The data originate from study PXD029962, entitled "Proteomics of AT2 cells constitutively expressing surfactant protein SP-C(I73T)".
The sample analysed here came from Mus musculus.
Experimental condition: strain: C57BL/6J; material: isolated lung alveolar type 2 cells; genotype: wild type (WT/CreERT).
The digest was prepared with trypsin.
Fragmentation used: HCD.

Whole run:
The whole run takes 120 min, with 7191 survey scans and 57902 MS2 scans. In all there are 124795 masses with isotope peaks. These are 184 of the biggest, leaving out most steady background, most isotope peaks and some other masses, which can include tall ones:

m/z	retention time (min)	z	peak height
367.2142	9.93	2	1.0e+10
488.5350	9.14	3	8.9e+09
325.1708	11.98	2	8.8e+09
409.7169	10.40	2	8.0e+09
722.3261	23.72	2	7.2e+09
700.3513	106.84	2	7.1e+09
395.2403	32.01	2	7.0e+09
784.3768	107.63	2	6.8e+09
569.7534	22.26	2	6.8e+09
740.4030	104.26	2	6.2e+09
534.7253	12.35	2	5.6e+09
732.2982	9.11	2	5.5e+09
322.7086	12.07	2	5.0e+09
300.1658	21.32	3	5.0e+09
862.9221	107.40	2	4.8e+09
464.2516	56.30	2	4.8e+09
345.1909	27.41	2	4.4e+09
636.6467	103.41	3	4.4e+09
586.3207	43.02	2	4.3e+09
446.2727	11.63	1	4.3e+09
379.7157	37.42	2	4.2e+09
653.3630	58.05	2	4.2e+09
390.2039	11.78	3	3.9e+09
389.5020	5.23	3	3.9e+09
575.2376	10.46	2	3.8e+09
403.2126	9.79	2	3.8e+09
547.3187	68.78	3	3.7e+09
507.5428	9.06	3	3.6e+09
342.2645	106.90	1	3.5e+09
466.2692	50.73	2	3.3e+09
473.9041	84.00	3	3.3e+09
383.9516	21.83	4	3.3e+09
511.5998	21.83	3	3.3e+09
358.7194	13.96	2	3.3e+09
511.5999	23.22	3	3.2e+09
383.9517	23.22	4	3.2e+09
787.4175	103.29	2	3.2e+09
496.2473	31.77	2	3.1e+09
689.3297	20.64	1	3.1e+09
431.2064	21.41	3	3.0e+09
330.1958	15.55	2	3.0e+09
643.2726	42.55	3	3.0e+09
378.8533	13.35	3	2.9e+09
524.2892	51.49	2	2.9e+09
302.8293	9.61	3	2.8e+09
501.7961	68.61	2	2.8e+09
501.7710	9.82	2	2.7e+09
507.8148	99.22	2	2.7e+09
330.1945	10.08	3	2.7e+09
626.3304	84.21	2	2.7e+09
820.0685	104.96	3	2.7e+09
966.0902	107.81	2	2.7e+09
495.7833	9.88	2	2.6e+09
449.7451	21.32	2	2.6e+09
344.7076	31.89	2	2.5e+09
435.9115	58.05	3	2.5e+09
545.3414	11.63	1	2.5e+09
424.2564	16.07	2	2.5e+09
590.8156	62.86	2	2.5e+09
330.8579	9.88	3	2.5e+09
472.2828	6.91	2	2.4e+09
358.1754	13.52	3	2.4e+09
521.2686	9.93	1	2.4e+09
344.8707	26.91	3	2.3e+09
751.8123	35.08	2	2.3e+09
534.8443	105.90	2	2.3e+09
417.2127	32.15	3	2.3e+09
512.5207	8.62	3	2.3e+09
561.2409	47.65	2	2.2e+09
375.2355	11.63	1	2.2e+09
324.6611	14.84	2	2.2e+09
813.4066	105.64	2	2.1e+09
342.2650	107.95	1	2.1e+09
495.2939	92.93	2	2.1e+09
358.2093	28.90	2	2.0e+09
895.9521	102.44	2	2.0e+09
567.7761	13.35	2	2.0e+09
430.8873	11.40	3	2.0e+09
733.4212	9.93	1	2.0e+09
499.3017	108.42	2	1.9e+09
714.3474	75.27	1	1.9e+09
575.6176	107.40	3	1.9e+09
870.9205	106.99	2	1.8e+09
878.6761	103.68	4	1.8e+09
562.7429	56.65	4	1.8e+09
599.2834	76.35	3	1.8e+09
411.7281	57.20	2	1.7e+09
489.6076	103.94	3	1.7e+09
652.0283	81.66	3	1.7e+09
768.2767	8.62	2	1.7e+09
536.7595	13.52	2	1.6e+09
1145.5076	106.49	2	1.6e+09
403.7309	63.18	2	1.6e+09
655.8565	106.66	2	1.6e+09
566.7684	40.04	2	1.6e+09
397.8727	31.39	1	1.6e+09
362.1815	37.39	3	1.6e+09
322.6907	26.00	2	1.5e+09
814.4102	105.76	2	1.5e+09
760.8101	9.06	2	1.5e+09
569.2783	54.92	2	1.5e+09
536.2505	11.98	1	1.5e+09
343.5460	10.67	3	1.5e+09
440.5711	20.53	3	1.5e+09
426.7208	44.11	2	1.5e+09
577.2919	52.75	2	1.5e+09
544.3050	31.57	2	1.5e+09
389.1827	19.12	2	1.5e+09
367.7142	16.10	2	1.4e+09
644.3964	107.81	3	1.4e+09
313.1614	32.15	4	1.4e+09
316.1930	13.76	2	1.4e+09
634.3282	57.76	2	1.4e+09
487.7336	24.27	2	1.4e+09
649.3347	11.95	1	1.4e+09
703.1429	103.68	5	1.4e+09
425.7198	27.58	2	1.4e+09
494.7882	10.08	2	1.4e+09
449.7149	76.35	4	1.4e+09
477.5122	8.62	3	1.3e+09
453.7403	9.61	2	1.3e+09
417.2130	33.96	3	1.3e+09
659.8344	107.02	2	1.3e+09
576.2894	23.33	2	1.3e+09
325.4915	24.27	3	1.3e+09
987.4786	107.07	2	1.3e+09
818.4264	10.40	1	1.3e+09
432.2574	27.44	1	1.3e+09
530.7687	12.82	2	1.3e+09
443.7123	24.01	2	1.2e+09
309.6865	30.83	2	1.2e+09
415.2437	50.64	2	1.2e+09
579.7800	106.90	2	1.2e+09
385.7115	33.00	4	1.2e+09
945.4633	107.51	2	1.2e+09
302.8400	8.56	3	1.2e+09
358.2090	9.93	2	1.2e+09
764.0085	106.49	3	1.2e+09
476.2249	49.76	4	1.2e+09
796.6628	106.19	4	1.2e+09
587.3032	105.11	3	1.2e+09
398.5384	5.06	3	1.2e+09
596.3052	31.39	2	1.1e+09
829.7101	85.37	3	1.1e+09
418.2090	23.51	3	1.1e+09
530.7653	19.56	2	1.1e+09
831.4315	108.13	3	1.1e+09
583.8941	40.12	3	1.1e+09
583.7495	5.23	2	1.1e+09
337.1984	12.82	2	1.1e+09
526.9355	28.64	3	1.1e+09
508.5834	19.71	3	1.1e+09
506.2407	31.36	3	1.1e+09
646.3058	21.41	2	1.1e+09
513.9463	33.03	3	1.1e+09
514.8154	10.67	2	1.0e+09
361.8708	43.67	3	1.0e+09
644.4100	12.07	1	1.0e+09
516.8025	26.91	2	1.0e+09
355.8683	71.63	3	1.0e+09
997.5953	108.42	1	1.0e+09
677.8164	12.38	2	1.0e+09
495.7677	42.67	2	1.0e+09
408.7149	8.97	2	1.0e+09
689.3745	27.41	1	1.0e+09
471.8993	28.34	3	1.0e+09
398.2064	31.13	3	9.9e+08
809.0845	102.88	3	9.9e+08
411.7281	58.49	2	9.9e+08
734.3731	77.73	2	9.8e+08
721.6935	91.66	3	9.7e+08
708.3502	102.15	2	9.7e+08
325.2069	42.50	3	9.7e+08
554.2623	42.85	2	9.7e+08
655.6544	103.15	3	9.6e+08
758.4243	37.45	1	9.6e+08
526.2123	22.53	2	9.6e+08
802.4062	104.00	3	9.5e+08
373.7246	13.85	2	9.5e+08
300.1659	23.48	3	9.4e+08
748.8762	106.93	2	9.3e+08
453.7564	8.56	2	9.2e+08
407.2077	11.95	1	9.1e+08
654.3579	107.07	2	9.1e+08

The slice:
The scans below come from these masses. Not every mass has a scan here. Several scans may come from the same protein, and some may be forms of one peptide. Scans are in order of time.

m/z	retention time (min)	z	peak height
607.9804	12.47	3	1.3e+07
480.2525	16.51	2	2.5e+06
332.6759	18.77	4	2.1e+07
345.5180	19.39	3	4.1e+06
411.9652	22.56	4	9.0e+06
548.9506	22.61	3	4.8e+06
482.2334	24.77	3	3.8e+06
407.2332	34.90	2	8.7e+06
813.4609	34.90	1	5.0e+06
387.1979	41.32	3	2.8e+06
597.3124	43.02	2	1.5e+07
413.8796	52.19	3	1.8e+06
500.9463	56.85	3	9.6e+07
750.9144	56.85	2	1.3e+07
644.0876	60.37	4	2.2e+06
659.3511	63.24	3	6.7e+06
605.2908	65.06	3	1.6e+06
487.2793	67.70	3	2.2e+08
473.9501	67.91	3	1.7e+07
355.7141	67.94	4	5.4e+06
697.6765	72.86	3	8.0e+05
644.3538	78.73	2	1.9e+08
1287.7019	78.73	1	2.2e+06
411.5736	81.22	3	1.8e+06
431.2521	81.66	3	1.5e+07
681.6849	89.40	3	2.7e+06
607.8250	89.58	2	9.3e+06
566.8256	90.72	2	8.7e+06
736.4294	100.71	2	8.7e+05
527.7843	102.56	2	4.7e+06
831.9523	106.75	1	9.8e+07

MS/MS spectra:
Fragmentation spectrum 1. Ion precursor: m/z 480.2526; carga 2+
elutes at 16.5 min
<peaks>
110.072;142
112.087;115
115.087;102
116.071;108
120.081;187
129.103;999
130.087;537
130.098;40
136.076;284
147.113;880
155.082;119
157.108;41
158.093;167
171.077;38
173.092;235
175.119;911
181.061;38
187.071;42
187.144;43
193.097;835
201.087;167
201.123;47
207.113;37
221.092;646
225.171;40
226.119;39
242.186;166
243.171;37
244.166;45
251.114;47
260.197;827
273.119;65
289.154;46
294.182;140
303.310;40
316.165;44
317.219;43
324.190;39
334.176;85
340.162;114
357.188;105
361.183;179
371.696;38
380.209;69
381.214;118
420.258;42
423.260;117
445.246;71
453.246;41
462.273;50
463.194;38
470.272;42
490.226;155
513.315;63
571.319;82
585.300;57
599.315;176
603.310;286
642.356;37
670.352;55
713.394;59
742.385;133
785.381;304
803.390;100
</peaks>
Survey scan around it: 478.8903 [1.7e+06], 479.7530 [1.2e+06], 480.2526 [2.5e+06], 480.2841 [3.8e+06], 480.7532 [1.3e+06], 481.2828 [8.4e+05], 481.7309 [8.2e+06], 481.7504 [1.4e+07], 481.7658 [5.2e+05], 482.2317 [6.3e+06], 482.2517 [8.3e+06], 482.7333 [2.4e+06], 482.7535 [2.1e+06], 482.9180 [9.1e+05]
Assignments:
- y1, 175.119
- b7, 785.381
- y5, 603.310
- a2, 173.092
- y3, 361.183
- b5, 599.315
- b2, 201.087
- y1-NH3, 158.093
- y4, 490.226
- y6-NH3, 742.385
- imm. R-NH3, 112.087
- b3-NH3, 340.162
- b3, 357.188
- a5, 571.319
- y6²⁺, 380.209
- y2-NH3, 273.119
- y5-H2O, 585.300
- b6, 670.352
- b4, 470.272
- y1-H2O, 157.108
- b4-NH3, 453.246
- y6-NH3²⁺, 371.696
- a6, 642.356
Potential peptides: {"AERLEADR": "99%"}
Protein: Ezrin (Ezr, P26040)

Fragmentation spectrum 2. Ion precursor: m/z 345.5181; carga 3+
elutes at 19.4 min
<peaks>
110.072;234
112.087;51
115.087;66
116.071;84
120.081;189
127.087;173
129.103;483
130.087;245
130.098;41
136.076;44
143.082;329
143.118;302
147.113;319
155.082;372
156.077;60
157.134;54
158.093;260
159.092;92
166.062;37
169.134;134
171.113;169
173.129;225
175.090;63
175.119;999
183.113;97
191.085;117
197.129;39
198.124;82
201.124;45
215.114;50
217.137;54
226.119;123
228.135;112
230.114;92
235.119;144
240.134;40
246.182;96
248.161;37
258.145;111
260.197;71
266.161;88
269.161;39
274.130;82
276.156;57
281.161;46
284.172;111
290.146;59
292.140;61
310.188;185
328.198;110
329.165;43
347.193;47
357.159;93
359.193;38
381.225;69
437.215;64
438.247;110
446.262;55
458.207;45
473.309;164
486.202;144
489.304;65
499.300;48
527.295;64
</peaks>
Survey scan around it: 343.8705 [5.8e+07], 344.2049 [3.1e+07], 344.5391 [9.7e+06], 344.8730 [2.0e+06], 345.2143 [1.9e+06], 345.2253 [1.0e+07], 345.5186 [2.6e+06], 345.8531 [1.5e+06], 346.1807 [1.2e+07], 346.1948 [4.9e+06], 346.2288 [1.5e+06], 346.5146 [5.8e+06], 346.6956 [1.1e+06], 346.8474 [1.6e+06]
Assignments:
- y1, 175.119
- y1-NH3, 158.093
- imm. F, 120.081
- b4-NH3, 381.225
- y3, 437.215
- b5, 527.295
- y2, 290.146
- a2, 157.134
- imm. R-NH3, 112.087
- a5, 499.300
Potential peptides: {"AIRGEAFDR": "98%"}
Protein: Carnitine O-acetyltransferase (Crat, P47934)

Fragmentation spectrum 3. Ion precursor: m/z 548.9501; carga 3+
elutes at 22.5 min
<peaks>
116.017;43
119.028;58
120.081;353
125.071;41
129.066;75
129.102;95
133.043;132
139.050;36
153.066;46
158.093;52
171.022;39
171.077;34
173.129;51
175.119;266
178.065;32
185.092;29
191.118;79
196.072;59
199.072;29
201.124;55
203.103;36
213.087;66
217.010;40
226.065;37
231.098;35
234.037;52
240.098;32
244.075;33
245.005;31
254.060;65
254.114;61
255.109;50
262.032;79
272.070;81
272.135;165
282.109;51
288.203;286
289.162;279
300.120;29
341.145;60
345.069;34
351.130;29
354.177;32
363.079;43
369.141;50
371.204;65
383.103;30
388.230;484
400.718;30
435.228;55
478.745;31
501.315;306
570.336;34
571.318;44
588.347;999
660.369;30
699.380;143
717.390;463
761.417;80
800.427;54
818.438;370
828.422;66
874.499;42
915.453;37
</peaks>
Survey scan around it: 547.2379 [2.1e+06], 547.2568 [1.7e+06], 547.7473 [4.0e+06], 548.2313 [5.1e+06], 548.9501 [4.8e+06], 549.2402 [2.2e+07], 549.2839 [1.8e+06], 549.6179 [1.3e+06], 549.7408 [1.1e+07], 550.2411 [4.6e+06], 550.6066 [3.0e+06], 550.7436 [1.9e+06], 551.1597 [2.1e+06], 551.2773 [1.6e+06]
Assignments:
- imm. F, 120.081
- y2, 288.203
- y1, 175.119
- y6, 761.417
- a2, 191.118
- y1-NH3, 158.093
- y7, 874.499
- y5, 660.369
Potential peptides: {"FAGDKDHLTKEDLR": "90%"}
Protein: Protein S100-A10 (S100a10, P08207)

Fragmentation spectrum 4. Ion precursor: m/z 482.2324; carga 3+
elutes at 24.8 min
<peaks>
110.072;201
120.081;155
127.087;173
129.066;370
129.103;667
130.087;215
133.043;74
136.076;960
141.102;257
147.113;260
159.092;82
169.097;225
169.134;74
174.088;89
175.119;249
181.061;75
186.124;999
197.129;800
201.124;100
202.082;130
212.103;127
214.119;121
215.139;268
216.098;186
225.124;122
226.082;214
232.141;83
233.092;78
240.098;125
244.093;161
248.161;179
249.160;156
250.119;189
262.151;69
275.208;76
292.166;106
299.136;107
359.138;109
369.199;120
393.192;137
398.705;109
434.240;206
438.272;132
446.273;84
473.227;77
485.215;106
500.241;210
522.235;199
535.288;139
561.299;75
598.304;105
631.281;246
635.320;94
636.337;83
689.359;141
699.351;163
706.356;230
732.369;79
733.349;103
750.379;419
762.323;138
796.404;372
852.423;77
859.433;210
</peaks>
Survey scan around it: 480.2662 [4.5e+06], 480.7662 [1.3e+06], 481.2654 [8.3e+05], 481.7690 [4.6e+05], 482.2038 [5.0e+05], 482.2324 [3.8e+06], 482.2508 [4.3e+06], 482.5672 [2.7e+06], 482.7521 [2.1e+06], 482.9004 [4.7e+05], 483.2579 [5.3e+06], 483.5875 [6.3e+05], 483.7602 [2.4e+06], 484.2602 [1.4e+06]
Assignments:
- imm. Y, 136.076
- y1-H2O, 129.103
- y6, 796.404
- a2, 215.139
- y1, 147.113
- y1-NH3, 130.087
- y5, 699.351
- y3, 438.272
- b2-H2O, 225.124
- int(PTC[Carbamidomethyl]), 359.138
- y6²⁺, 398.705
- y4, 598.304
- y2, 275.208
- imm. C(cam), 133.043
Potential peptides: {"EIENYPTC[Carbamidomethyl]YKK": "99%"}
Protein: Gamma-soluble NSF attachment protein (Napg, Q9CWZ7)

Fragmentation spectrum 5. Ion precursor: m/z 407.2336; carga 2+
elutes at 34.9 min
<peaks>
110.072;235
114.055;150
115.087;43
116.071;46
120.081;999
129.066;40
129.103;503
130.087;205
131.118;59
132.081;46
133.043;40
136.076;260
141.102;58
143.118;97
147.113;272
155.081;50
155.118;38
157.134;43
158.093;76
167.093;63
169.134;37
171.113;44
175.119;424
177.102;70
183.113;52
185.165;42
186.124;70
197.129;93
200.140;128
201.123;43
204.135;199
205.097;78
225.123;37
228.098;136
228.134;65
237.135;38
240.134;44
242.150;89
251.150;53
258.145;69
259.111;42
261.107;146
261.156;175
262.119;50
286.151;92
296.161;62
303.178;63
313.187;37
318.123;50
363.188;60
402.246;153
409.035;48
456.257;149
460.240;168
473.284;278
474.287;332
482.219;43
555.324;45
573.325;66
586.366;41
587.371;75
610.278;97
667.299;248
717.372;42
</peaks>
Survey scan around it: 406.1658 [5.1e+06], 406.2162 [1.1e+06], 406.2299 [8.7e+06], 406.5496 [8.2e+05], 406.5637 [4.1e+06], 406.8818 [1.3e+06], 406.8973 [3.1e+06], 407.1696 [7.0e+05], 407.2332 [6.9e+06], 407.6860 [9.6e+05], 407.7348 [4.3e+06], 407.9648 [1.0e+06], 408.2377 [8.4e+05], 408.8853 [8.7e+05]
Assignments:
- y1, 175.119
- y4, 473.284
- y3, 402.246
- b1, 114.055
- y4-NH3, 456.257
- b2, 228.098
- y2-NH3, 286.151
- y1-NH3, 158.093
- y2, 303.178
- y5, 586.366
- a3, 313.187
Potential peptides: {"[Acetyl]-ANIAVQR": "99%"}
Protein: Ubiquitin-conjugating enzyme E2 K (Ube2k, P61087)
Likely co-fragmented peptide: FGGAFC[Carbamidomethyl]R/2 at m/z 407.69, with b2 205.097, b3 262.119, y3 482.219, y5 610.278, y6 667.299

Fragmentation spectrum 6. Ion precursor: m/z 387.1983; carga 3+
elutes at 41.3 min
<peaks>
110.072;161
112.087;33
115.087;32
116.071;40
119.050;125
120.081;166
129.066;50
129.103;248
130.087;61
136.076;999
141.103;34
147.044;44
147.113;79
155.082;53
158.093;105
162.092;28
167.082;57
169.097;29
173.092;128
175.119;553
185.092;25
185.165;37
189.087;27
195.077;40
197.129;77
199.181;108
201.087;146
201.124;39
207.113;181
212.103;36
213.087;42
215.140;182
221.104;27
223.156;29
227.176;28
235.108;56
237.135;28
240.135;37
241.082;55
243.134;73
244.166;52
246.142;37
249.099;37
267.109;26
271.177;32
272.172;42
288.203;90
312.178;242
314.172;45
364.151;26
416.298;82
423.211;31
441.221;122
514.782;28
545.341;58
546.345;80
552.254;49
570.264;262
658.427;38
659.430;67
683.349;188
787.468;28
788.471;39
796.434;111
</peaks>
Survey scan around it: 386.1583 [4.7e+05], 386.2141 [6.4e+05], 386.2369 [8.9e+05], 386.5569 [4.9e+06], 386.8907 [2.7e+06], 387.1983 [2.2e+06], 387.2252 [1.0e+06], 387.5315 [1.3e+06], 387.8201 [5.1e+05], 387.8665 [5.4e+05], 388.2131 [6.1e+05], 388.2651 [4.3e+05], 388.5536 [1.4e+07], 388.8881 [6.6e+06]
Assignments:
- imm. Y, 136.076
- y1, 175.119
- y4, 570.264
- y2, 312.178
- y5, 683.349
- int(EL-CO), 215.140
- a2, 207.113
- imm. H, 110.072
- int(AE), 201.087
- int(AE-CO), 173.092
- y3, 441.221
- y6, 796.434
- int(LL-CO), 199.181
- y1-NH3, 158.093
- int(EL), 243.134
- b2, 235.108
- y4-H2O, 552.254
- int(AEL), 314.172
- int(EH-H2O), 249.099
- imm. R-NH3, 112.087
- y3-H2O, 423.211
- int(LL), 227.176
- int(EH), 267.109
- b3, 364.151
Potential peptides: {"YAELLEEHR": "99%"}
Protein: Alpha-taxilin (Txlna, Q6PAM1)

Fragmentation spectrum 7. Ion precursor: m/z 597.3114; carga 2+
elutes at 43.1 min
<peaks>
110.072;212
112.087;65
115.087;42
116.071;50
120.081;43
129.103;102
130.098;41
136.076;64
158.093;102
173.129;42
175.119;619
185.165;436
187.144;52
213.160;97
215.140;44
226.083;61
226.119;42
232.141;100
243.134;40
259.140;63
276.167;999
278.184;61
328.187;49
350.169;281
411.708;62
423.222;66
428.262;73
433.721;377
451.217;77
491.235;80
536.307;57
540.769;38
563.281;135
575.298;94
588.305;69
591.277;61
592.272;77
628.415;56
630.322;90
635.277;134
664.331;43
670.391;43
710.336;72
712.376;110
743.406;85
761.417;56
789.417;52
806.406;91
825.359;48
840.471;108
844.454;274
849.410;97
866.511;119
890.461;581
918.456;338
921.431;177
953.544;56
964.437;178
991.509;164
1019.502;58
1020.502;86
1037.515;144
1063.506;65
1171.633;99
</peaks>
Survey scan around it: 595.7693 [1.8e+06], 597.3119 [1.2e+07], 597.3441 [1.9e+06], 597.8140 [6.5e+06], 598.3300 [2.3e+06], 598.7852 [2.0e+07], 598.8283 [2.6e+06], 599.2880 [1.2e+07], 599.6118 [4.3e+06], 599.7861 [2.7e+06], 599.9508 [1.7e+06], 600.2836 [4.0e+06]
Assignments:
- y2, 276.167
- y1, 175.119
- a8, 890.461
- a2, 185.165
- b8, 918.456
- b3, 350.169
- y7, 844.454
- y8-NH3, 964.437
- a9, 991.509
- y1-NH3, 158.093
- b2, 213.160
- y5, 630.322
- y6, 743.406
- y8²⁺, 491.235
- b4, 451.217
- precursor-H2O²⁺, 588.305
- a4, 423.222
- imm. R-NH3, 112.087
- y9-NH3, 1063.506
- y2-NH3, 259.140
- b9, 1019.502
- a7, 761.417
- b7, 789.417
- int(TL-CO), 187.144
- int(TL), 215.140
- int(PQ), 226.119
- y9²⁺, 540.769
Potential peptides: {"LVDTLPQETR with a sodium ion in place of a proton (+21.982 Da) (unlocalised)": "90%"}
Protein: Uteroglobin (Scgb1a1, Q06318)

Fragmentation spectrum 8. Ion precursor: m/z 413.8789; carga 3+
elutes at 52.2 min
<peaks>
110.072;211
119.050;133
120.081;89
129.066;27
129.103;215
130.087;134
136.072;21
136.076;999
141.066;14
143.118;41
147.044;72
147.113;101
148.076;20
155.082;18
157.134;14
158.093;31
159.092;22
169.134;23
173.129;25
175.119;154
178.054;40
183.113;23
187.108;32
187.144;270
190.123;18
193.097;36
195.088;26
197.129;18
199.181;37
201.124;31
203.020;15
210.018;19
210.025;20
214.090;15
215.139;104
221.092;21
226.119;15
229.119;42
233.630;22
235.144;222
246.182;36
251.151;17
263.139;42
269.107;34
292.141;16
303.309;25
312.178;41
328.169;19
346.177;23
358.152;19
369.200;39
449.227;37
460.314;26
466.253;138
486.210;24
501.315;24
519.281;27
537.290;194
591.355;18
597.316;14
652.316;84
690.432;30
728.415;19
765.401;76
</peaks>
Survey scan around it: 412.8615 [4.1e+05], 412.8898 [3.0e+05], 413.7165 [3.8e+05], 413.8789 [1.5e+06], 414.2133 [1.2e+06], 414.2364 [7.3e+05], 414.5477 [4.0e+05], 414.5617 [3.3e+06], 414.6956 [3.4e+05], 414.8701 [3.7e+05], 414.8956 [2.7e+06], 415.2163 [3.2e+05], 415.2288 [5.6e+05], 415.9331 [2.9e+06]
Assignments:
- imm. Y, 136.076
- y1-H2O, 129.103
- imm. H, 110.072
- y1-NH3, 130.087
- y1, 147.113
- a2, 193.097
- y2, 246.182
- y4, 460.314
- b2, 221.092
- y6, 728.415
- int(GYH), 358.152
- y5, 591.355
Potential peptides: {"YGAGYHMTLVK": "99%"}
Protein: Phospholipid-transporting ATPase ABCA3 (Abca3, Q8R420)

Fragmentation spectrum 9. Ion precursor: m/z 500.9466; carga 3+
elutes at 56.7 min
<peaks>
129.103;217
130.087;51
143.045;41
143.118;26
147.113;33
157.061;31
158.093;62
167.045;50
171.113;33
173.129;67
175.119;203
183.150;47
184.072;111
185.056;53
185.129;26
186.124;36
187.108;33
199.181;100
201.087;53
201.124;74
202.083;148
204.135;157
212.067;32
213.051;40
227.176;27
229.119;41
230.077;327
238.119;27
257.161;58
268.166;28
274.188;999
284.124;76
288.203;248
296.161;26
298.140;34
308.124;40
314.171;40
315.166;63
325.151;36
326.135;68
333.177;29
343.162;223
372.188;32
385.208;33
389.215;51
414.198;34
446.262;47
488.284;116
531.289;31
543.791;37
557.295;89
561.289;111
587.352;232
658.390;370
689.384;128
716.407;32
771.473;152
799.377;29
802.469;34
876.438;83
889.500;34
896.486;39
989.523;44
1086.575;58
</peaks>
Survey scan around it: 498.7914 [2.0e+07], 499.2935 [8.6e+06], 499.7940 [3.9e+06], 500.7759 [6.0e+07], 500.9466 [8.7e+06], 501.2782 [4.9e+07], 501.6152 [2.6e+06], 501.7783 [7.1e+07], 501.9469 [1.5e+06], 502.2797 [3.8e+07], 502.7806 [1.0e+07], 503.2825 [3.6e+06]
Assignments:
- y2, 288.203
- y1, 175.119
- a2, 199.181
- y6, 876.438
- y1-NH3, 158.093
- y8, 1086.575
- y7, 989.523
- y8²⁺, 543.791
- y5, 716.407
- y4, 531.289
- b2, 227.176
Potential peptides: {"ILTSPLC[Carbamidomethyl]K[Carbamidomethyl]QDLR": "90%"}
Protein: Uteroglobin (Scgb1a1, Q06318)

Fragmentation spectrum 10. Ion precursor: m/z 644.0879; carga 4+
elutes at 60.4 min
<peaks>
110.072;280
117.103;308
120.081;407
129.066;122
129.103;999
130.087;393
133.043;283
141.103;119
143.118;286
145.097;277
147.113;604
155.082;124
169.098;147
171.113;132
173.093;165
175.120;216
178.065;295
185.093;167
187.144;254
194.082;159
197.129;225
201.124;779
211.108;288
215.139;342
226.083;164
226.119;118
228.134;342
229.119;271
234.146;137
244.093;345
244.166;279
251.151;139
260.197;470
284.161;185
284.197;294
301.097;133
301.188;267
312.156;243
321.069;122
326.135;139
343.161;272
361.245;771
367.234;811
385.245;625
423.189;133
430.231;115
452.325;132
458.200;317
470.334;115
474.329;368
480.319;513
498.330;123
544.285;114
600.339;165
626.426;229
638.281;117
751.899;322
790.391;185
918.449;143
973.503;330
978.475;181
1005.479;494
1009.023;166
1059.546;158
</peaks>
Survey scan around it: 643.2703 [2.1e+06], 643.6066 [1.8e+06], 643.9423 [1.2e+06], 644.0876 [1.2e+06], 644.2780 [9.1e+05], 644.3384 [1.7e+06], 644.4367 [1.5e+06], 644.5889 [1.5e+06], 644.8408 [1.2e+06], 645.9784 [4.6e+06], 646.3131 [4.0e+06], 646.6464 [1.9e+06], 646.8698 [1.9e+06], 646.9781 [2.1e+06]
Assignments:
- y1-H2O, 129.103
- y1, 147.113
- y1-NH3, 130.087
- b2, 228.134
- y19²⁺, 973.503
- y14²⁺, 751.899
- b2-NH3, 211.108
- b3, 343.161
- y20²⁺, 1009.023
- y21²⁺, 1059.546
- b3-NH3, 326.135
- y2, 234.146
Potential peptides: {"VQDLTAGGITDIGSERRPEATTASK": "90%"}
Protein: Alpha-taxilin (Txlna, Q6PAM1)

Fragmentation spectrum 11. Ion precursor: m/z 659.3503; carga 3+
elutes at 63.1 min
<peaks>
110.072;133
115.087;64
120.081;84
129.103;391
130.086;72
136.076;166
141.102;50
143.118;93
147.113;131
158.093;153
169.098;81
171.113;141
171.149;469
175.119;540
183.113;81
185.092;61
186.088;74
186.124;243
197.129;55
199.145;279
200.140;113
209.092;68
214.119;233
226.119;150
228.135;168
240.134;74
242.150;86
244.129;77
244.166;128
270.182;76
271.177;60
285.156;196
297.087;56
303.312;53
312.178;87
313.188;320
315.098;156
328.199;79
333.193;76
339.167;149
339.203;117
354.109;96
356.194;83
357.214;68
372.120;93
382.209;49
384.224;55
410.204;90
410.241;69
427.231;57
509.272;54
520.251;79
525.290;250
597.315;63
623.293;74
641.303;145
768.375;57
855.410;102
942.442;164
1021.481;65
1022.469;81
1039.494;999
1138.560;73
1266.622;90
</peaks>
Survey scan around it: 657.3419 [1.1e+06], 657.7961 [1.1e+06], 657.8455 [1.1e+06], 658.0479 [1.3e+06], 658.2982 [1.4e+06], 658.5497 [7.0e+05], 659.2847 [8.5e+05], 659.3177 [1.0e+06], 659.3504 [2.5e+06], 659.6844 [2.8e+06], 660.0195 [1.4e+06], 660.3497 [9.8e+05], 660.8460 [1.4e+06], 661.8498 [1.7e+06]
Assignments:
- y9, 1039.494
- y1, 175.119
- a2, 171.149
- b3, 313.188
- b2, 199.145
- y4, 525.290
- int(VN-CO), 186.124
- int(VN), 214.119
- int(NVA), 285.156
- int(NL), 228.135
- y8, 942.442
- y1-NH3, 158.093
- int(VA), 171.113
- imm. H, 110.072
- int(NL-CO), 200.140
- y7, 855.410
- int(VA-CO), 143.118
- y12, 1266.622
- y2, 312.178
- int(LGA), 242.150
- int(ANLG), 356.194
- y9-NH3, 1022.469
- y9²⁺, 520.251
- y5-NH3, 623.293
- int(AN), 186.088
- y10, 1138.560
- y9-H2O, 1021.481
- int(PS), 185.092
- y6, 768.375
- int(VNVA), 384.224
- int(VP), 197.129
Potential peptides: {"VVNVANLGAVPSSQDNVHR": "99%"}
Protein: AP-3 complex subunit beta-1 (Ap3b1, Q9Z1T1)

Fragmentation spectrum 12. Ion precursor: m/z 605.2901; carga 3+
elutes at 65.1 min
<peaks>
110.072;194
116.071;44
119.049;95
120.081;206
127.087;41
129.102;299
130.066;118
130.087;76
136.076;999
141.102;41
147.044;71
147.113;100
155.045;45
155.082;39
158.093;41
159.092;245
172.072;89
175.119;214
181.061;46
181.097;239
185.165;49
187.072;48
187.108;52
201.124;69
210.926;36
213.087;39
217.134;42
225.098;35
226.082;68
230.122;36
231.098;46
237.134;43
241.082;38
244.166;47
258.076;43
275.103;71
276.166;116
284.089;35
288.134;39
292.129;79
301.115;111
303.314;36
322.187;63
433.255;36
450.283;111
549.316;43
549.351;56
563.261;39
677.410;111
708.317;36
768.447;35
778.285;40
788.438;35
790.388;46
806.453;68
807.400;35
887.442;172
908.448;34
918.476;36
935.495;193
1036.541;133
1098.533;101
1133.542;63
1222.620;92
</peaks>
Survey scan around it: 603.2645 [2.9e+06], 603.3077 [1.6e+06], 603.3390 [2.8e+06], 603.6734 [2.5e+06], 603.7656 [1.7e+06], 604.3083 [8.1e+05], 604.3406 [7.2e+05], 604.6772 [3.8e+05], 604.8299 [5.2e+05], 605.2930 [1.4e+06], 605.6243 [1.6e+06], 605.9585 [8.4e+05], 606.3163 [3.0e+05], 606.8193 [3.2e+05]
Assignments:
- imm. Y, 136.076
- y1-H2O, 129.102
- imm. W, 159.092
- imm. F, 120.081
- y7, 935.495
- y8, 1036.541
- int(NGE), 301.115
- y5, 677.410
- y3, 450.283
- y1, 147.113
- y9, 1222.620
- int(NG), 172.072
- b2, 292.129
- y1-NH3, 130.087
- b2-NH3, 275.103
- y6, 806.453
- y4, 549.351
- int(GE), 187.072
- int(TE), 231.098
- y3-NH3²⁺, 217.134
- int(TE-H2O), 213.087
- int(WT), 288.134
- y7-NH3, 918.476
- y3-NH3, 433.255
- y6-H2O, 788.438
Potential peptides: {"YQNGEWTEEQVFRK": "99%"}
Protein: Calcyphosin-like protein (Capsl, Q6P8Y1)

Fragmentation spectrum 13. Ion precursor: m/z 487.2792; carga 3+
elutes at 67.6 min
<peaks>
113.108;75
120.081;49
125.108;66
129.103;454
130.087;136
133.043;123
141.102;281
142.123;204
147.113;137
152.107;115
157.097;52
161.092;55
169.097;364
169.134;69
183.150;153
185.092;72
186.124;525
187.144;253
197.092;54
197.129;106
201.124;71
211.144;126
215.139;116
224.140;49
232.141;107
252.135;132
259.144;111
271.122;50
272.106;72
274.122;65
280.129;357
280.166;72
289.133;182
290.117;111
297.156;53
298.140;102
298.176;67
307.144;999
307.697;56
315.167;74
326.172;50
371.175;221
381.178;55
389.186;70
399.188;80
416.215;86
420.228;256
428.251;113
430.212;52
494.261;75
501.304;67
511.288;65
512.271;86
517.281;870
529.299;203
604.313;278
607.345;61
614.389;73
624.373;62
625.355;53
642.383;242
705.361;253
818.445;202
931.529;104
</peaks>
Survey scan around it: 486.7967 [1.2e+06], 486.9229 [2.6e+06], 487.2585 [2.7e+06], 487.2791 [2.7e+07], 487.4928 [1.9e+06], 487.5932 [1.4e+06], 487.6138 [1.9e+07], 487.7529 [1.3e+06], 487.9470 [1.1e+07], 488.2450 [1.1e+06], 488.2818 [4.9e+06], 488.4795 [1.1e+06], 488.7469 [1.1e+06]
Assignments:
- y2, 307.144
- y4, 517.281
- y1-H2O, 129.103
- y5, 604.313
- y3, 420.228
- a2, 187.144
- y6, 705.361
- b5, 642.383
- int(PLC[Carbamidomethyl]), 371.175
- b4, 529.299
- y7, 818.445
- y2-H2O, 289.133
- int(PL-CO), 183.150
- y1, 147.113
- y1-NH3, 130.087
- int(PL), 211.144
- imm. C(cam), 133.043
- b2, 215.139
- int(EK[Carbamidomethyl]I), 428.251
- y4²⁺, 259.144
- y2-NH3, 290.117
- b2-H2O, 197.129
- y8, 931.529
- b4-NH3, 512.271
- int(TEK[Carbamidomethyl]), 416.215
- int(EK[Carbamidomethyl]), 315.167
- a5, 614.389
- int(SPL-H2O), 280.166
- int(SP), 185.092
- int(SPL), 298.176
- a4, 501.304
- int(LC[Carbamidomethyl]), 274.122
- b4-H2O, 511.288
- b5-H2O, 624.373
- int(EK[Carbamidomethyl]-H2O), 297.156
- b5-NH3, 625.355
- int(SP-CO), 157.097
- b3-H2O, 326.172
Potential peptides: {"LTEK[Carbamidomethyl]ILTSPLC[Carbamidomethyl]K": "70%", "another sequence or form": "30%"}
Protein: Uteroglobin (Scgb1a1, Q06318), if the peptide is right

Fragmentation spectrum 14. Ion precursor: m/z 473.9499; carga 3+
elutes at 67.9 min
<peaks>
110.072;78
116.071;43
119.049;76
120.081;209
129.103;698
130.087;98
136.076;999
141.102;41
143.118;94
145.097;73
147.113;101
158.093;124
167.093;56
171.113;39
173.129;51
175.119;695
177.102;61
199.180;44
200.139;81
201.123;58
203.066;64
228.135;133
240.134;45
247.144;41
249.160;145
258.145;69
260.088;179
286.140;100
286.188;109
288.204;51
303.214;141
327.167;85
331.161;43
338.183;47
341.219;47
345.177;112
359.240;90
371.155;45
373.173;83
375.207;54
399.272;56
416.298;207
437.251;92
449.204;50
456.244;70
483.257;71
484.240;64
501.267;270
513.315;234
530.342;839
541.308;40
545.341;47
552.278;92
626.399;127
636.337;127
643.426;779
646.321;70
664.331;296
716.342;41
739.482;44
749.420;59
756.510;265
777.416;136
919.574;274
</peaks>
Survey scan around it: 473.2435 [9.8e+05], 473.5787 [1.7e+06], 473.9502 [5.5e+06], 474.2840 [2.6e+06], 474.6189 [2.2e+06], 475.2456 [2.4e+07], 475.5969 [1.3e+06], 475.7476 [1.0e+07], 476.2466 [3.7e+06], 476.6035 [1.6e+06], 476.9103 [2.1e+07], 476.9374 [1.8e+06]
Assignments:
- imm. Y, 136.076
- y4, 530.342
- y5, 643.426
- y1, 175.119
- b6, 664.331
- y7, 919.574
- b5, 501.267
- y6, 756.510
- y4-NH3, 513.315
- y3, 416.298
- int(SDG), 260.088
- y2, 303.214
- b7, 777.416
- int(IN), 228.135
- a6, 636.337
- y5-NH3, 626.399
- y1-NH3, 158.093
- y2-NH3, 286.188
- int(DGI), 286.140
- int(GI-CO), 143.118
- int(SDGI), 373.173
- y3-NH3²⁺, 200.139
- b5-H2O, 483.257
- b6-H2O, 646.321
- int(SD), 203.066
- b5-NH3, 484.240
- a7, 749.420
- y3-NH3, 399.272
- int(DGIY), 449.204
- int(IIN), 341.219
- y9²⁺, 545.341
- b4-NH3, 371.155
- y6-NH3, 739.482
- b3, 331.161
- int(GI), 171.113
Potential peptides: {"KSDGIYIINLKR": "99%"}
Protein: Small ribosomal subunit protein uS2 (Rpsa, P14206)

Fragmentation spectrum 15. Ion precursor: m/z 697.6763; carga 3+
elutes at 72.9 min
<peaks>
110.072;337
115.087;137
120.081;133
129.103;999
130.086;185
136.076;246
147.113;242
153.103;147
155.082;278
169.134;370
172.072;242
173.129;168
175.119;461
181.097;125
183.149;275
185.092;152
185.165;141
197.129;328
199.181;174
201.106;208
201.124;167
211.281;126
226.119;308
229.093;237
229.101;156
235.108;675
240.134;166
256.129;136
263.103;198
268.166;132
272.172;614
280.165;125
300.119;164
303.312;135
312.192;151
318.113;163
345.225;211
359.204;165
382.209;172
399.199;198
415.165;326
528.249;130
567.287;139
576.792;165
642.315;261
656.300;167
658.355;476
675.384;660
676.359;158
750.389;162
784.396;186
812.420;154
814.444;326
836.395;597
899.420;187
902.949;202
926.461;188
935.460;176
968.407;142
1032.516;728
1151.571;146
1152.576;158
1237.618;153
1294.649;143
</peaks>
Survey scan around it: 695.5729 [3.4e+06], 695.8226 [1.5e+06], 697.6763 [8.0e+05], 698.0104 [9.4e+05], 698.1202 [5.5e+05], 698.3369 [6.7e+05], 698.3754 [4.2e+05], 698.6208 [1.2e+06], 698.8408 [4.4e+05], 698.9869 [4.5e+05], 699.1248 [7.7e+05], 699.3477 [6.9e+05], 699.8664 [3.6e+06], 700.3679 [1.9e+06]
Assignments:
- y1, 175.119
- imm. H, 110.072
- a2, 183.149
- y5, 642.315
- y3, 345.225
- y8, 926.461
- y10 isotope, 1152.576
- y7, 812.420
- y10, 1151.571
- b5, 528.249
Potential peptides: {"IPMEGIPSDPQNGIHC[Carbamidomethyl]VAR": "90%"}
Protein: Electrogenic sodium bicarbonate cotransporter 4 (Slc4a5, E9Q3M5)

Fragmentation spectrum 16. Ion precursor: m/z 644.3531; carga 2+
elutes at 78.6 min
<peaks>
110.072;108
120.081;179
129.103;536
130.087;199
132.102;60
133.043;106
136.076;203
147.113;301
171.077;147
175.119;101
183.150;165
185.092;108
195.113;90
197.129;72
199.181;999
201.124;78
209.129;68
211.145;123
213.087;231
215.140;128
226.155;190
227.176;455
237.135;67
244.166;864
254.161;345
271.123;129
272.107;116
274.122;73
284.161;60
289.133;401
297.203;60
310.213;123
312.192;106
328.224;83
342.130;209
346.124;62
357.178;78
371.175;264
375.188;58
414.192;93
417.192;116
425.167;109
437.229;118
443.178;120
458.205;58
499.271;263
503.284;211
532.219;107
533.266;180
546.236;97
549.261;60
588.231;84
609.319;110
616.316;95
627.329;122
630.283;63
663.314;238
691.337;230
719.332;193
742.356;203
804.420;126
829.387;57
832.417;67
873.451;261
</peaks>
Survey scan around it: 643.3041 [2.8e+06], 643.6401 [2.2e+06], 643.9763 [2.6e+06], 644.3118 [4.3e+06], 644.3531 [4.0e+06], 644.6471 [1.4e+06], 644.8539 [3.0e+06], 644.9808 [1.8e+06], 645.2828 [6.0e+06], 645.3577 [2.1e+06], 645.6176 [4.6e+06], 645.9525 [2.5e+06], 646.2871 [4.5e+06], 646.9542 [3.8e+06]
Against scan 9, the neutral mass is about 213.13 Da lighter. Shared peaks include scan 9's b2. Moved by the same mass, divided by the ion's charge: scan 9's y5 to 503.284 (y4 here), y6 to 663.314 (y5 here), y8 to 873.451 (y7 here), y8²⁺ to 437.229 (y7²⁺ here).
Assignments:
- a2, 199.181
- b2, 227.176
- int(PLC[Carbamidomethyl]), 371.175
- int(PLC[Carbamidomethyl]K), 499.271
- y7, 873.451
- y5, 663.314
- y4, 503.284
- int(PLC[Carbamidomethyl]KQD), 742.356
- b3-H2O, 310.213
- int(PLC[Carbamidomethyl]KQ), 627.329
- y7²⁺, 437.229
- int(C[Carbamidomethyl]KQ), 417.192
- int(C[Carbamidomethyl]KQD), 532.219
- imm. C(cam), 133.043
- b3, 328.224
- y3-H2O, 357.178
- y1, 132.102
- y3, 375.188
- int(SPLC[Carbamidomethyl]), 458.205
Potential peptides: {"ILTSPLC[Carbamidomethyl]KQDL": "99%"}
Protein: Uteroglobin (Scgb1a1, Q06318)

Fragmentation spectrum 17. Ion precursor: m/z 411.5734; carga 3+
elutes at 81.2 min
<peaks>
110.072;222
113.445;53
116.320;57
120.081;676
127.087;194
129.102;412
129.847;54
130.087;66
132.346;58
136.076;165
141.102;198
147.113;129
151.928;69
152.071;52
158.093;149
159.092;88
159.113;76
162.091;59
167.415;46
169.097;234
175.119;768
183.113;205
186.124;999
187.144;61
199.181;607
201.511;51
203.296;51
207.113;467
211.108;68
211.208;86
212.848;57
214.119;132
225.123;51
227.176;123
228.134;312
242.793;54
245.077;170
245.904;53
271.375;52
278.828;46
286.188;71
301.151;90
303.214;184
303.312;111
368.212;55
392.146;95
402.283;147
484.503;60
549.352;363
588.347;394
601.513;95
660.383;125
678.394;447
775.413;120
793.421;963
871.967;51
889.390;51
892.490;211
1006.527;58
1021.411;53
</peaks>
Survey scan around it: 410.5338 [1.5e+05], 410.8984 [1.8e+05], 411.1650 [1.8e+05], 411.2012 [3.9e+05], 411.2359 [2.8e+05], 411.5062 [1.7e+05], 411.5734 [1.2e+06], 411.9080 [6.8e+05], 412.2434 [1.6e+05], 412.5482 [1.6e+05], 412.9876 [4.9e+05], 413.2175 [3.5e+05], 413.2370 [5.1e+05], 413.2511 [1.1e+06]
Assignments:
- int(NV-CO), 186.124
- y6, 793.421
- y1, 175.119
- imm. F, 120.081
- a2, 199.181
- y5, 678.394
- y4, 549.352
- int(LN), 228.134
- y7, 892.490
- y2, 303.214
- int(DE), 245.077
- y1-NH3, 158.093
- y3, 402.283
- int(NV), 214.119
- y5-H2O, 660.383
- b2, 227.176
- y6-H2O, 775.413
- int(DEF), 392.146
- y2-NH3, 286.188
- y8, 1006.527
Potential peptides: {"ILNVDEFVKR": "99%"}
Protein: Integrator complex subunit 7 (Ints7, Q7TQK1)

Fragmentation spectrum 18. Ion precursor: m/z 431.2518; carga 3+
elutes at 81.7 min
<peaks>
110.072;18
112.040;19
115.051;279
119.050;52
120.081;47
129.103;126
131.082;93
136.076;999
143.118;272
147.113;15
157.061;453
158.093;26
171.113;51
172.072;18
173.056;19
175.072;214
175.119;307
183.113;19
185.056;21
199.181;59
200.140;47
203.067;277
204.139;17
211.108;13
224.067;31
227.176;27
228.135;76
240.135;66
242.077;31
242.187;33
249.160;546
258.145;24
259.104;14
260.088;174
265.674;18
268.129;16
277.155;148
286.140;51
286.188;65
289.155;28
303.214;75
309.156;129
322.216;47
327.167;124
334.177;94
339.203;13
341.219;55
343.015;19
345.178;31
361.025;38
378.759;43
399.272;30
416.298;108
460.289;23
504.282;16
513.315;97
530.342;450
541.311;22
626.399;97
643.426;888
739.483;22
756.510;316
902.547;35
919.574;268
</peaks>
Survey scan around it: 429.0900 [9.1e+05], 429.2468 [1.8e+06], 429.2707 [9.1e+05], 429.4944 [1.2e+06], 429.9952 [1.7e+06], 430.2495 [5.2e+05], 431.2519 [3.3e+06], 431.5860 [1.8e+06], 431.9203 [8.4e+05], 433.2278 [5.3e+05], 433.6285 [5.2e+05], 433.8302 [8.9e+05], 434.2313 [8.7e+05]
Compared with scan 14, this peptide measures about 128.09 Da lighter. Shared peaks include scan 14's y1, y2, y3, y4, y5, y6 and y7. Moved by the same mass: that scan's b3 to 203.067 (b2 here).
Assignments:
- imm. Y, 136.076
- y5, 643.426
- int(IY-CO), 249.160
- y4, 530.342
- y6, 756.510
- y1, 175.119
- b2, 203.067
- int(GI-CO), 143.118
- y7, 919.574
- a2, 175.072
- b3, 260.088
- int(IY), 277.155
- y3, 416.298
- y5-NH3, 626.399
- y4-NH3, 513.315
- int(GIY), 334.177
- int(IN), 228.135
- y2, 303.214
- y2-NH3, 286.188
- int(II-CO), 199.181
- int(IIN), 341.219
- int(GI), 171.113
- int(DGI), 286.140
- y3-NH3²⁺, 200.140
- y5²⁺, 322.216
- y6²⁺, 378.759
- y7-NH3, 902.547
- int(LK), 242.187
- b3-H2O, 242.077
- y3-NH3, 399.272
- int(II), 227.176
- y1-NH3, 158.093
- y7²⁺, 460.289
- y6-NH3, 739.483
- b2-H2O, 185.056
- int(DG), 173.056
- y4²⁺, 265.674
- int(YIIN), 504.282
Potential peptides: {"SDGIYIINLKR": "99%"}
Protein: Small ribosomal subunit protein uS2 (Rpsa, P14206)

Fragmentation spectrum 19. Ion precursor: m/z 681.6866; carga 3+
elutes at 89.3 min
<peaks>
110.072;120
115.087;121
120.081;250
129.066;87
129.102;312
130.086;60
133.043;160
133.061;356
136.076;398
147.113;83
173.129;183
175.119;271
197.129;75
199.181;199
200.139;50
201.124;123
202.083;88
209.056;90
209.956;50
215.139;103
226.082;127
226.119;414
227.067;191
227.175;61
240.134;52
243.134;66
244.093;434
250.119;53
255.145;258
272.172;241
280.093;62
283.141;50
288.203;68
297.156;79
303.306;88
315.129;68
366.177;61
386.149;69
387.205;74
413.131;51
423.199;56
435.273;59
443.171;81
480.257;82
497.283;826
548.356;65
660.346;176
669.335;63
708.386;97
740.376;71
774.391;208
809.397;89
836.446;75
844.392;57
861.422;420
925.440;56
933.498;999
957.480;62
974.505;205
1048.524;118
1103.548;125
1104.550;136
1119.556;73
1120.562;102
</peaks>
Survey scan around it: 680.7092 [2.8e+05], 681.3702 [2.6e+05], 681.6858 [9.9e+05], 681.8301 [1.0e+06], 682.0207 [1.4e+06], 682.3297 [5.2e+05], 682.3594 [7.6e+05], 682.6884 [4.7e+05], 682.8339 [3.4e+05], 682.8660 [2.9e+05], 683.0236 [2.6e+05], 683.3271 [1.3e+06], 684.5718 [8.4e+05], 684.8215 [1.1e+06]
Assignments:
- y4, 497.283
- y7, 861.422
- imm. Y, 136.076
- y1, 175.119
- y2-NH3, 255.145
- y2, 272.172
- y6, 774.391
- y8, 974.505
- a2, 199.181
- y5, 660.346
- imm. C(cam), 133.043
- y9 isotope, 1104.550
- y9, 1103.548
- b8-H2O, 809.397
- y4-NH3, 480.257
- int(C[Carbamidomethyl]GPQ), 443.171
- int(PQA), 297.156
- b3, 387.205
- b7, 740.376
- b6, 669.335
- y8-NH3, 957.480
- b2, 227.175
- y7-NH3, 844.392
- int(GPQ), 283.141
Potential peptides: {"LLC[Carbamidomethyl]GPQASIEISNYPQPR": "99%"}
Protein: Phospholipid-transporting ATPase ABCA3 (Abca3, Q8R420)
Likely co-fragmented peptide: DQADPQC[Carbamidomethyl]LFLR/2 at m/z 681.83, with b2 244.093, y2 288.203, b3 315.129, y3 435.273, y4 548.356, y5 708.386, y6 836.446, y7 933.498, y8 1048.524, y9 1119.556

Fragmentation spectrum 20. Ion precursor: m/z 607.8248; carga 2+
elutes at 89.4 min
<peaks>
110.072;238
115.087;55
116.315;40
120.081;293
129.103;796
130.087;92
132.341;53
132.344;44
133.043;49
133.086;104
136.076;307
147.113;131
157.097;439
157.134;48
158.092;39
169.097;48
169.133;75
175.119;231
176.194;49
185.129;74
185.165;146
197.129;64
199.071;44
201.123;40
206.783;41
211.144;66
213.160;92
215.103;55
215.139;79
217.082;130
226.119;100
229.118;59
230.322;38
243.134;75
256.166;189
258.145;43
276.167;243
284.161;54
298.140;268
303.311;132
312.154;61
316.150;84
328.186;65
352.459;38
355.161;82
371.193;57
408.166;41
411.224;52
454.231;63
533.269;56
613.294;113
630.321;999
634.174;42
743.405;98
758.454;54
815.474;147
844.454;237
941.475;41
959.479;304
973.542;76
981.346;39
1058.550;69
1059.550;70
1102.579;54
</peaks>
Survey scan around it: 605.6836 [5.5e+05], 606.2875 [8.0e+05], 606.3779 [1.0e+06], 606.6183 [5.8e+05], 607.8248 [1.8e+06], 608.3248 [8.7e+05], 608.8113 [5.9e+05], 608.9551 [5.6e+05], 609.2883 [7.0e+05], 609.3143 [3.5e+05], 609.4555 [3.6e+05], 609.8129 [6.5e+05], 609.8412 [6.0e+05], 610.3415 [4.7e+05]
Against scan 7, the neutral mass is about 21.03 Da heavier. Recurring here: scan 7's y1, y2, y5, y6 and y7. Moved by the same mass: scan 7's b3 to 371.193.
Assignments:
- y5, 630.321
- a1, 129.103
- b1, 157.097
- y8, 959.479
- int(VDT-H2O), 298.140
- y2, 276.167
- y7, 844.454
- y1, 175.119
- b2, 256.166
- int(DT), 217.082
- y5-NH3, 613.294
- int(PQ), 226.119
- y6, 743.405
- int(VDT), 316.150
- int(PQE), 355.161
- int(TL), 215.139
- y9 isotope, 1059.550
- y9, 1058.550
- int(LP), 211.144
- int(TL-H2O), 197.129
- b4-H2O, 454.231
- b3, 371.193
- y4, 533.269
- int(VD), 215.103
- int(DT-H2O), 199.071
- y8-H2O, 941.475
- y1-NH3, 158.092
Potential peptides: {"[Carbamyl]-LVDTLPQETR": "85%", "another sequence or form": "15%"}
Protein: Uteroglobin (Scgb1a1, Q06318)

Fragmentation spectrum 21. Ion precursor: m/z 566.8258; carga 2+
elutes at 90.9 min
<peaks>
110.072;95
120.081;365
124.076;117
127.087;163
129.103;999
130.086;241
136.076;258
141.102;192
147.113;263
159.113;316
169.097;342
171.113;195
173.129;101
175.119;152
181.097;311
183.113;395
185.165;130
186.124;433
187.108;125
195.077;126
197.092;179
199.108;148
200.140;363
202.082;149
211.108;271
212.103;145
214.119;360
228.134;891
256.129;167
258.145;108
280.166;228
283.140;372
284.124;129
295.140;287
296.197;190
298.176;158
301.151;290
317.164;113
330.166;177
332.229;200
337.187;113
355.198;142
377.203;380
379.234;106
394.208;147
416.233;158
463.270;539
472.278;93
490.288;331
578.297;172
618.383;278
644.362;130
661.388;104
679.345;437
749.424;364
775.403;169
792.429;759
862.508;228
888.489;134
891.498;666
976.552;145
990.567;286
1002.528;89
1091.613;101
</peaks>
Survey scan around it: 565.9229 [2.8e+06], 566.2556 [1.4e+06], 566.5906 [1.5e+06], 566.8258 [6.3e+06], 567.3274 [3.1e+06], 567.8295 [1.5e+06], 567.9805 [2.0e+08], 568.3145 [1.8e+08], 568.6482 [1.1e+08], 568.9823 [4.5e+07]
Assignments:
- y1-H2O, 129.103
- b2, 228.134
- y6, 792.429
- y3, 377.203
- a2, 200.140
- y4, 490.288
- b2-NH3, 211.108
- y1, 147.113
- y1-NH3, 130.086
- y6-NH3, 775.403
- int(IMK[Carbamyl]), 416.233
- y7-NH3, 888.489
- y5-NH3, 644.362
- y2-H2O, 258.145
- y5, 661.388
- y4-H2O, 472.278
- y8-NH3, 1002.528
Potential peptides: {"INIMK[Carbamyl]LTEK": "90%"}
Protein: Uteroglobin (Scgb1a1, Q06318)

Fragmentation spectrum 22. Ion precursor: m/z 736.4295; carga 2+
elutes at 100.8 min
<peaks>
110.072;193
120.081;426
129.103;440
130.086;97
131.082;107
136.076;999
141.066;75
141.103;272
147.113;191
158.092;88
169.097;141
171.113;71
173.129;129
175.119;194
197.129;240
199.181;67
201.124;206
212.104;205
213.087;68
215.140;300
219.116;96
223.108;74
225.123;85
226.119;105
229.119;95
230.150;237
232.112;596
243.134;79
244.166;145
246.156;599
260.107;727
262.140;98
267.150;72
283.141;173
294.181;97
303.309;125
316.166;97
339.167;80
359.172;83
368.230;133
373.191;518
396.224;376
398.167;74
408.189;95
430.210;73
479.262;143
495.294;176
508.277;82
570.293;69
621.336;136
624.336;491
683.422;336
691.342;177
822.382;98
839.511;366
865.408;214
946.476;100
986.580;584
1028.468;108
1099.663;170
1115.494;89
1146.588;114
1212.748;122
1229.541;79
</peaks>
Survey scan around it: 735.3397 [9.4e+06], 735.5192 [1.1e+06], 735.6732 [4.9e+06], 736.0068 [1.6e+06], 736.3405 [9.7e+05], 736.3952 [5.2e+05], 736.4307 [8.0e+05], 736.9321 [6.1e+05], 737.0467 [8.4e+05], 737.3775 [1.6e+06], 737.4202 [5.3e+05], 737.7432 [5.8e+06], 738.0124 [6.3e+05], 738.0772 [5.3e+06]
Assignments:
- b2, 260.107
- a2, 232.112
- y9, 986.580
- b3, 373.191
- y1-H2O, 129.103
- imm. F, 120.081
- y8, 839.511
- y6, 683.422
- y1, 147.113
- y10, 1099.663
- y2, 244.166
- y11, 1212.748
- y1-NH3, 130.086
Potential peptides: {"C[Carbamidomethyl]VLIFGVPSRVPK": "99%"}
Protein: Delta-aminolevulinic acid dehydratase (Alad, P10518)

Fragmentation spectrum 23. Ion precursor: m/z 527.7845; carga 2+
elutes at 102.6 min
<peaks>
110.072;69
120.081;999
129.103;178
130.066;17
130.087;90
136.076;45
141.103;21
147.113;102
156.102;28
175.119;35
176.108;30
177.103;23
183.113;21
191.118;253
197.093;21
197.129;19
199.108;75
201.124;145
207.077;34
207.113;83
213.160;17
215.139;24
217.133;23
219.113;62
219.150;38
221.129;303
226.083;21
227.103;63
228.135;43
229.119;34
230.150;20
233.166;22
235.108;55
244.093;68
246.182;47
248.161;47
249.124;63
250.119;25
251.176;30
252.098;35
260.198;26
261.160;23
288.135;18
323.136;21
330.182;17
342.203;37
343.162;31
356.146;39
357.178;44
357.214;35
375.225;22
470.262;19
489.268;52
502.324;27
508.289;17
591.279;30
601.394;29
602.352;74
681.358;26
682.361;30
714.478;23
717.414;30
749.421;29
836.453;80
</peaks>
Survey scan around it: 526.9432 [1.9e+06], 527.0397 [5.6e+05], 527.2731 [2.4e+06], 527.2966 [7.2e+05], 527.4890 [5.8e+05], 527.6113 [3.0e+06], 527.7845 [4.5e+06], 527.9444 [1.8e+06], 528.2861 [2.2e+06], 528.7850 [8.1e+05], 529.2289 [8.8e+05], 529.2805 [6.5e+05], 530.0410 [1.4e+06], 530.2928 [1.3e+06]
Assignments:
- imm. F, 120.081
- a2, 191.118
- y1-H2O, 129.103
- int(EV-CO), 201.124
- y1, 147.113
- y1-NH3, 130.087
- int(FS-CO), 207.113
- y7, 836.453
- y5, 602.352
- int(NE), 244.093
- b2, 219.113
- int(FS), 235.108
- y4, 489.268
- y2, 246.182
- int(LNE), 357.178
- int(LN), 228.135
- y3-H2O, 357.214
- int(EV), 229.119
- int(NEV), 343.162
- y6, 749.421
- int(FL), 261.160
- int(FL-CO), 233.166
- y3, 375.225
- int(NE-H2O), 226.083
- b3-H2O, 288.135
Potential peptides: {"AFSFLNEVK": "99%"}
Protein: Vesicle-associated membrane protein 7 (Vamp7, P70280)

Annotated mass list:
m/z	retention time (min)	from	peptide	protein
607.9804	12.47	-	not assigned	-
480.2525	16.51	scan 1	AERLEADR	Ezr
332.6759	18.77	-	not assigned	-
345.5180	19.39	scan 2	AIRGEAFDR	Crat
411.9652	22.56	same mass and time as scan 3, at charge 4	FAGDKDHLTKEDLR	S100a10
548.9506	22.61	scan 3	FAGDKDHLTKEDLR	S100a10
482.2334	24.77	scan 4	EIENYPTC[Carbamidomethyl]YKK	Napg
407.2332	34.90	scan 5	[Acetyl]-ANIAVQR	Ube2k
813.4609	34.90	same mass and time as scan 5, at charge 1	[Acetyl]-ANIAVQR	Ube2k
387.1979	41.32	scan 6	YAELLEEHR	Txlna
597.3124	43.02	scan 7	LVDTLPQETR + a sodium ion in place of a proton (+21.982 Da) (site open)	Scgb1a1
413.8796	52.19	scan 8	YGAGYHMTLVK	Abca3
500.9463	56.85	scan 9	ILTSPLC[Carbamidomethyl]K[Carbamidomethyl]QDLR	Scgb1a1
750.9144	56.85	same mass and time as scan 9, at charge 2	ILTSPLC[Carbamidomethyl]K[Carbamidomethyl]QDLR	Scgb1a1
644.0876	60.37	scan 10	VQDLTAGGITDIGSERRPEATTASK	Txlna
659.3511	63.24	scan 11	VVNVANLGAVPSSQDNVHR	Ap3b1
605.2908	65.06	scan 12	YQNGEWTEEQVFRK	Capsl
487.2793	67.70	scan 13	LTEK[Carbamidomethyl]ILTSPLC[Carbamidomethyl]K (uncertain)	Scgb1a1, if the peptide is right
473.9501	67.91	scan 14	KSDGIYIINLKR	Rpsa
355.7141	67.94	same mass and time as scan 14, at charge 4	KSDGIYIINLKR	Rpsa
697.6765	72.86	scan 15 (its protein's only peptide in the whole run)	IPMEGIPSDPQNGIHC[Carbamidomethyl]VAR	Slc4a5 (rests on one peptide)
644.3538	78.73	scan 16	ILTSPLC[Carbamidomethyl]KQDL	Scgb1a1
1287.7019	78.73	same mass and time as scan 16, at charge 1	ILTSPLC[Carbamidomethyl]KQDL	Scgb1a1
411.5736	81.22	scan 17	ILNVDEFVKR	Ints7
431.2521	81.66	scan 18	SDGIYIINLKR	Rpsa
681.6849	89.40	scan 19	LLC[Carbamidomethyl]GPQASIEISNYPQPR	Abca3
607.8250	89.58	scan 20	[Carbamyl]-LVDTLPQETR	Scgb1a1
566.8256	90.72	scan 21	INIMK[Carbamyl]LTEK	Scgb1a1
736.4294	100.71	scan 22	C[Carbamidomethyl]VLIFGVPSRVPK	Alad
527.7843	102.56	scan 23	AFSFLNEVK	Vamp7
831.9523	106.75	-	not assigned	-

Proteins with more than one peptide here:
- Scans 6 and 10: 2 peptides of Alpha-taxilin (Txlna, Q6PAM1). These scans cover residues 196-204 and 485-509 of its 554 residues.
- Scans 7, 9, 16, 20 and 21: 4 peptides of Uteroglobin (Scgb1a1, Q06318). These scans cover residues 65-95 of its 96 residues. Scan 13 may belong here too.
- Scans 8 and 19: 2 peptides of Phospholipid-transporting ATPase ABCA3 (Abca3, Q8R420). These scans cover residues 754-764 and 1064-1081 of its 1704 residues.
- Scans 14 and 18: 2 peptides of Small ribosomal subunit protein uS2 (Rpsa, P14206). These scans cover residues 42-53 of its 295 residues.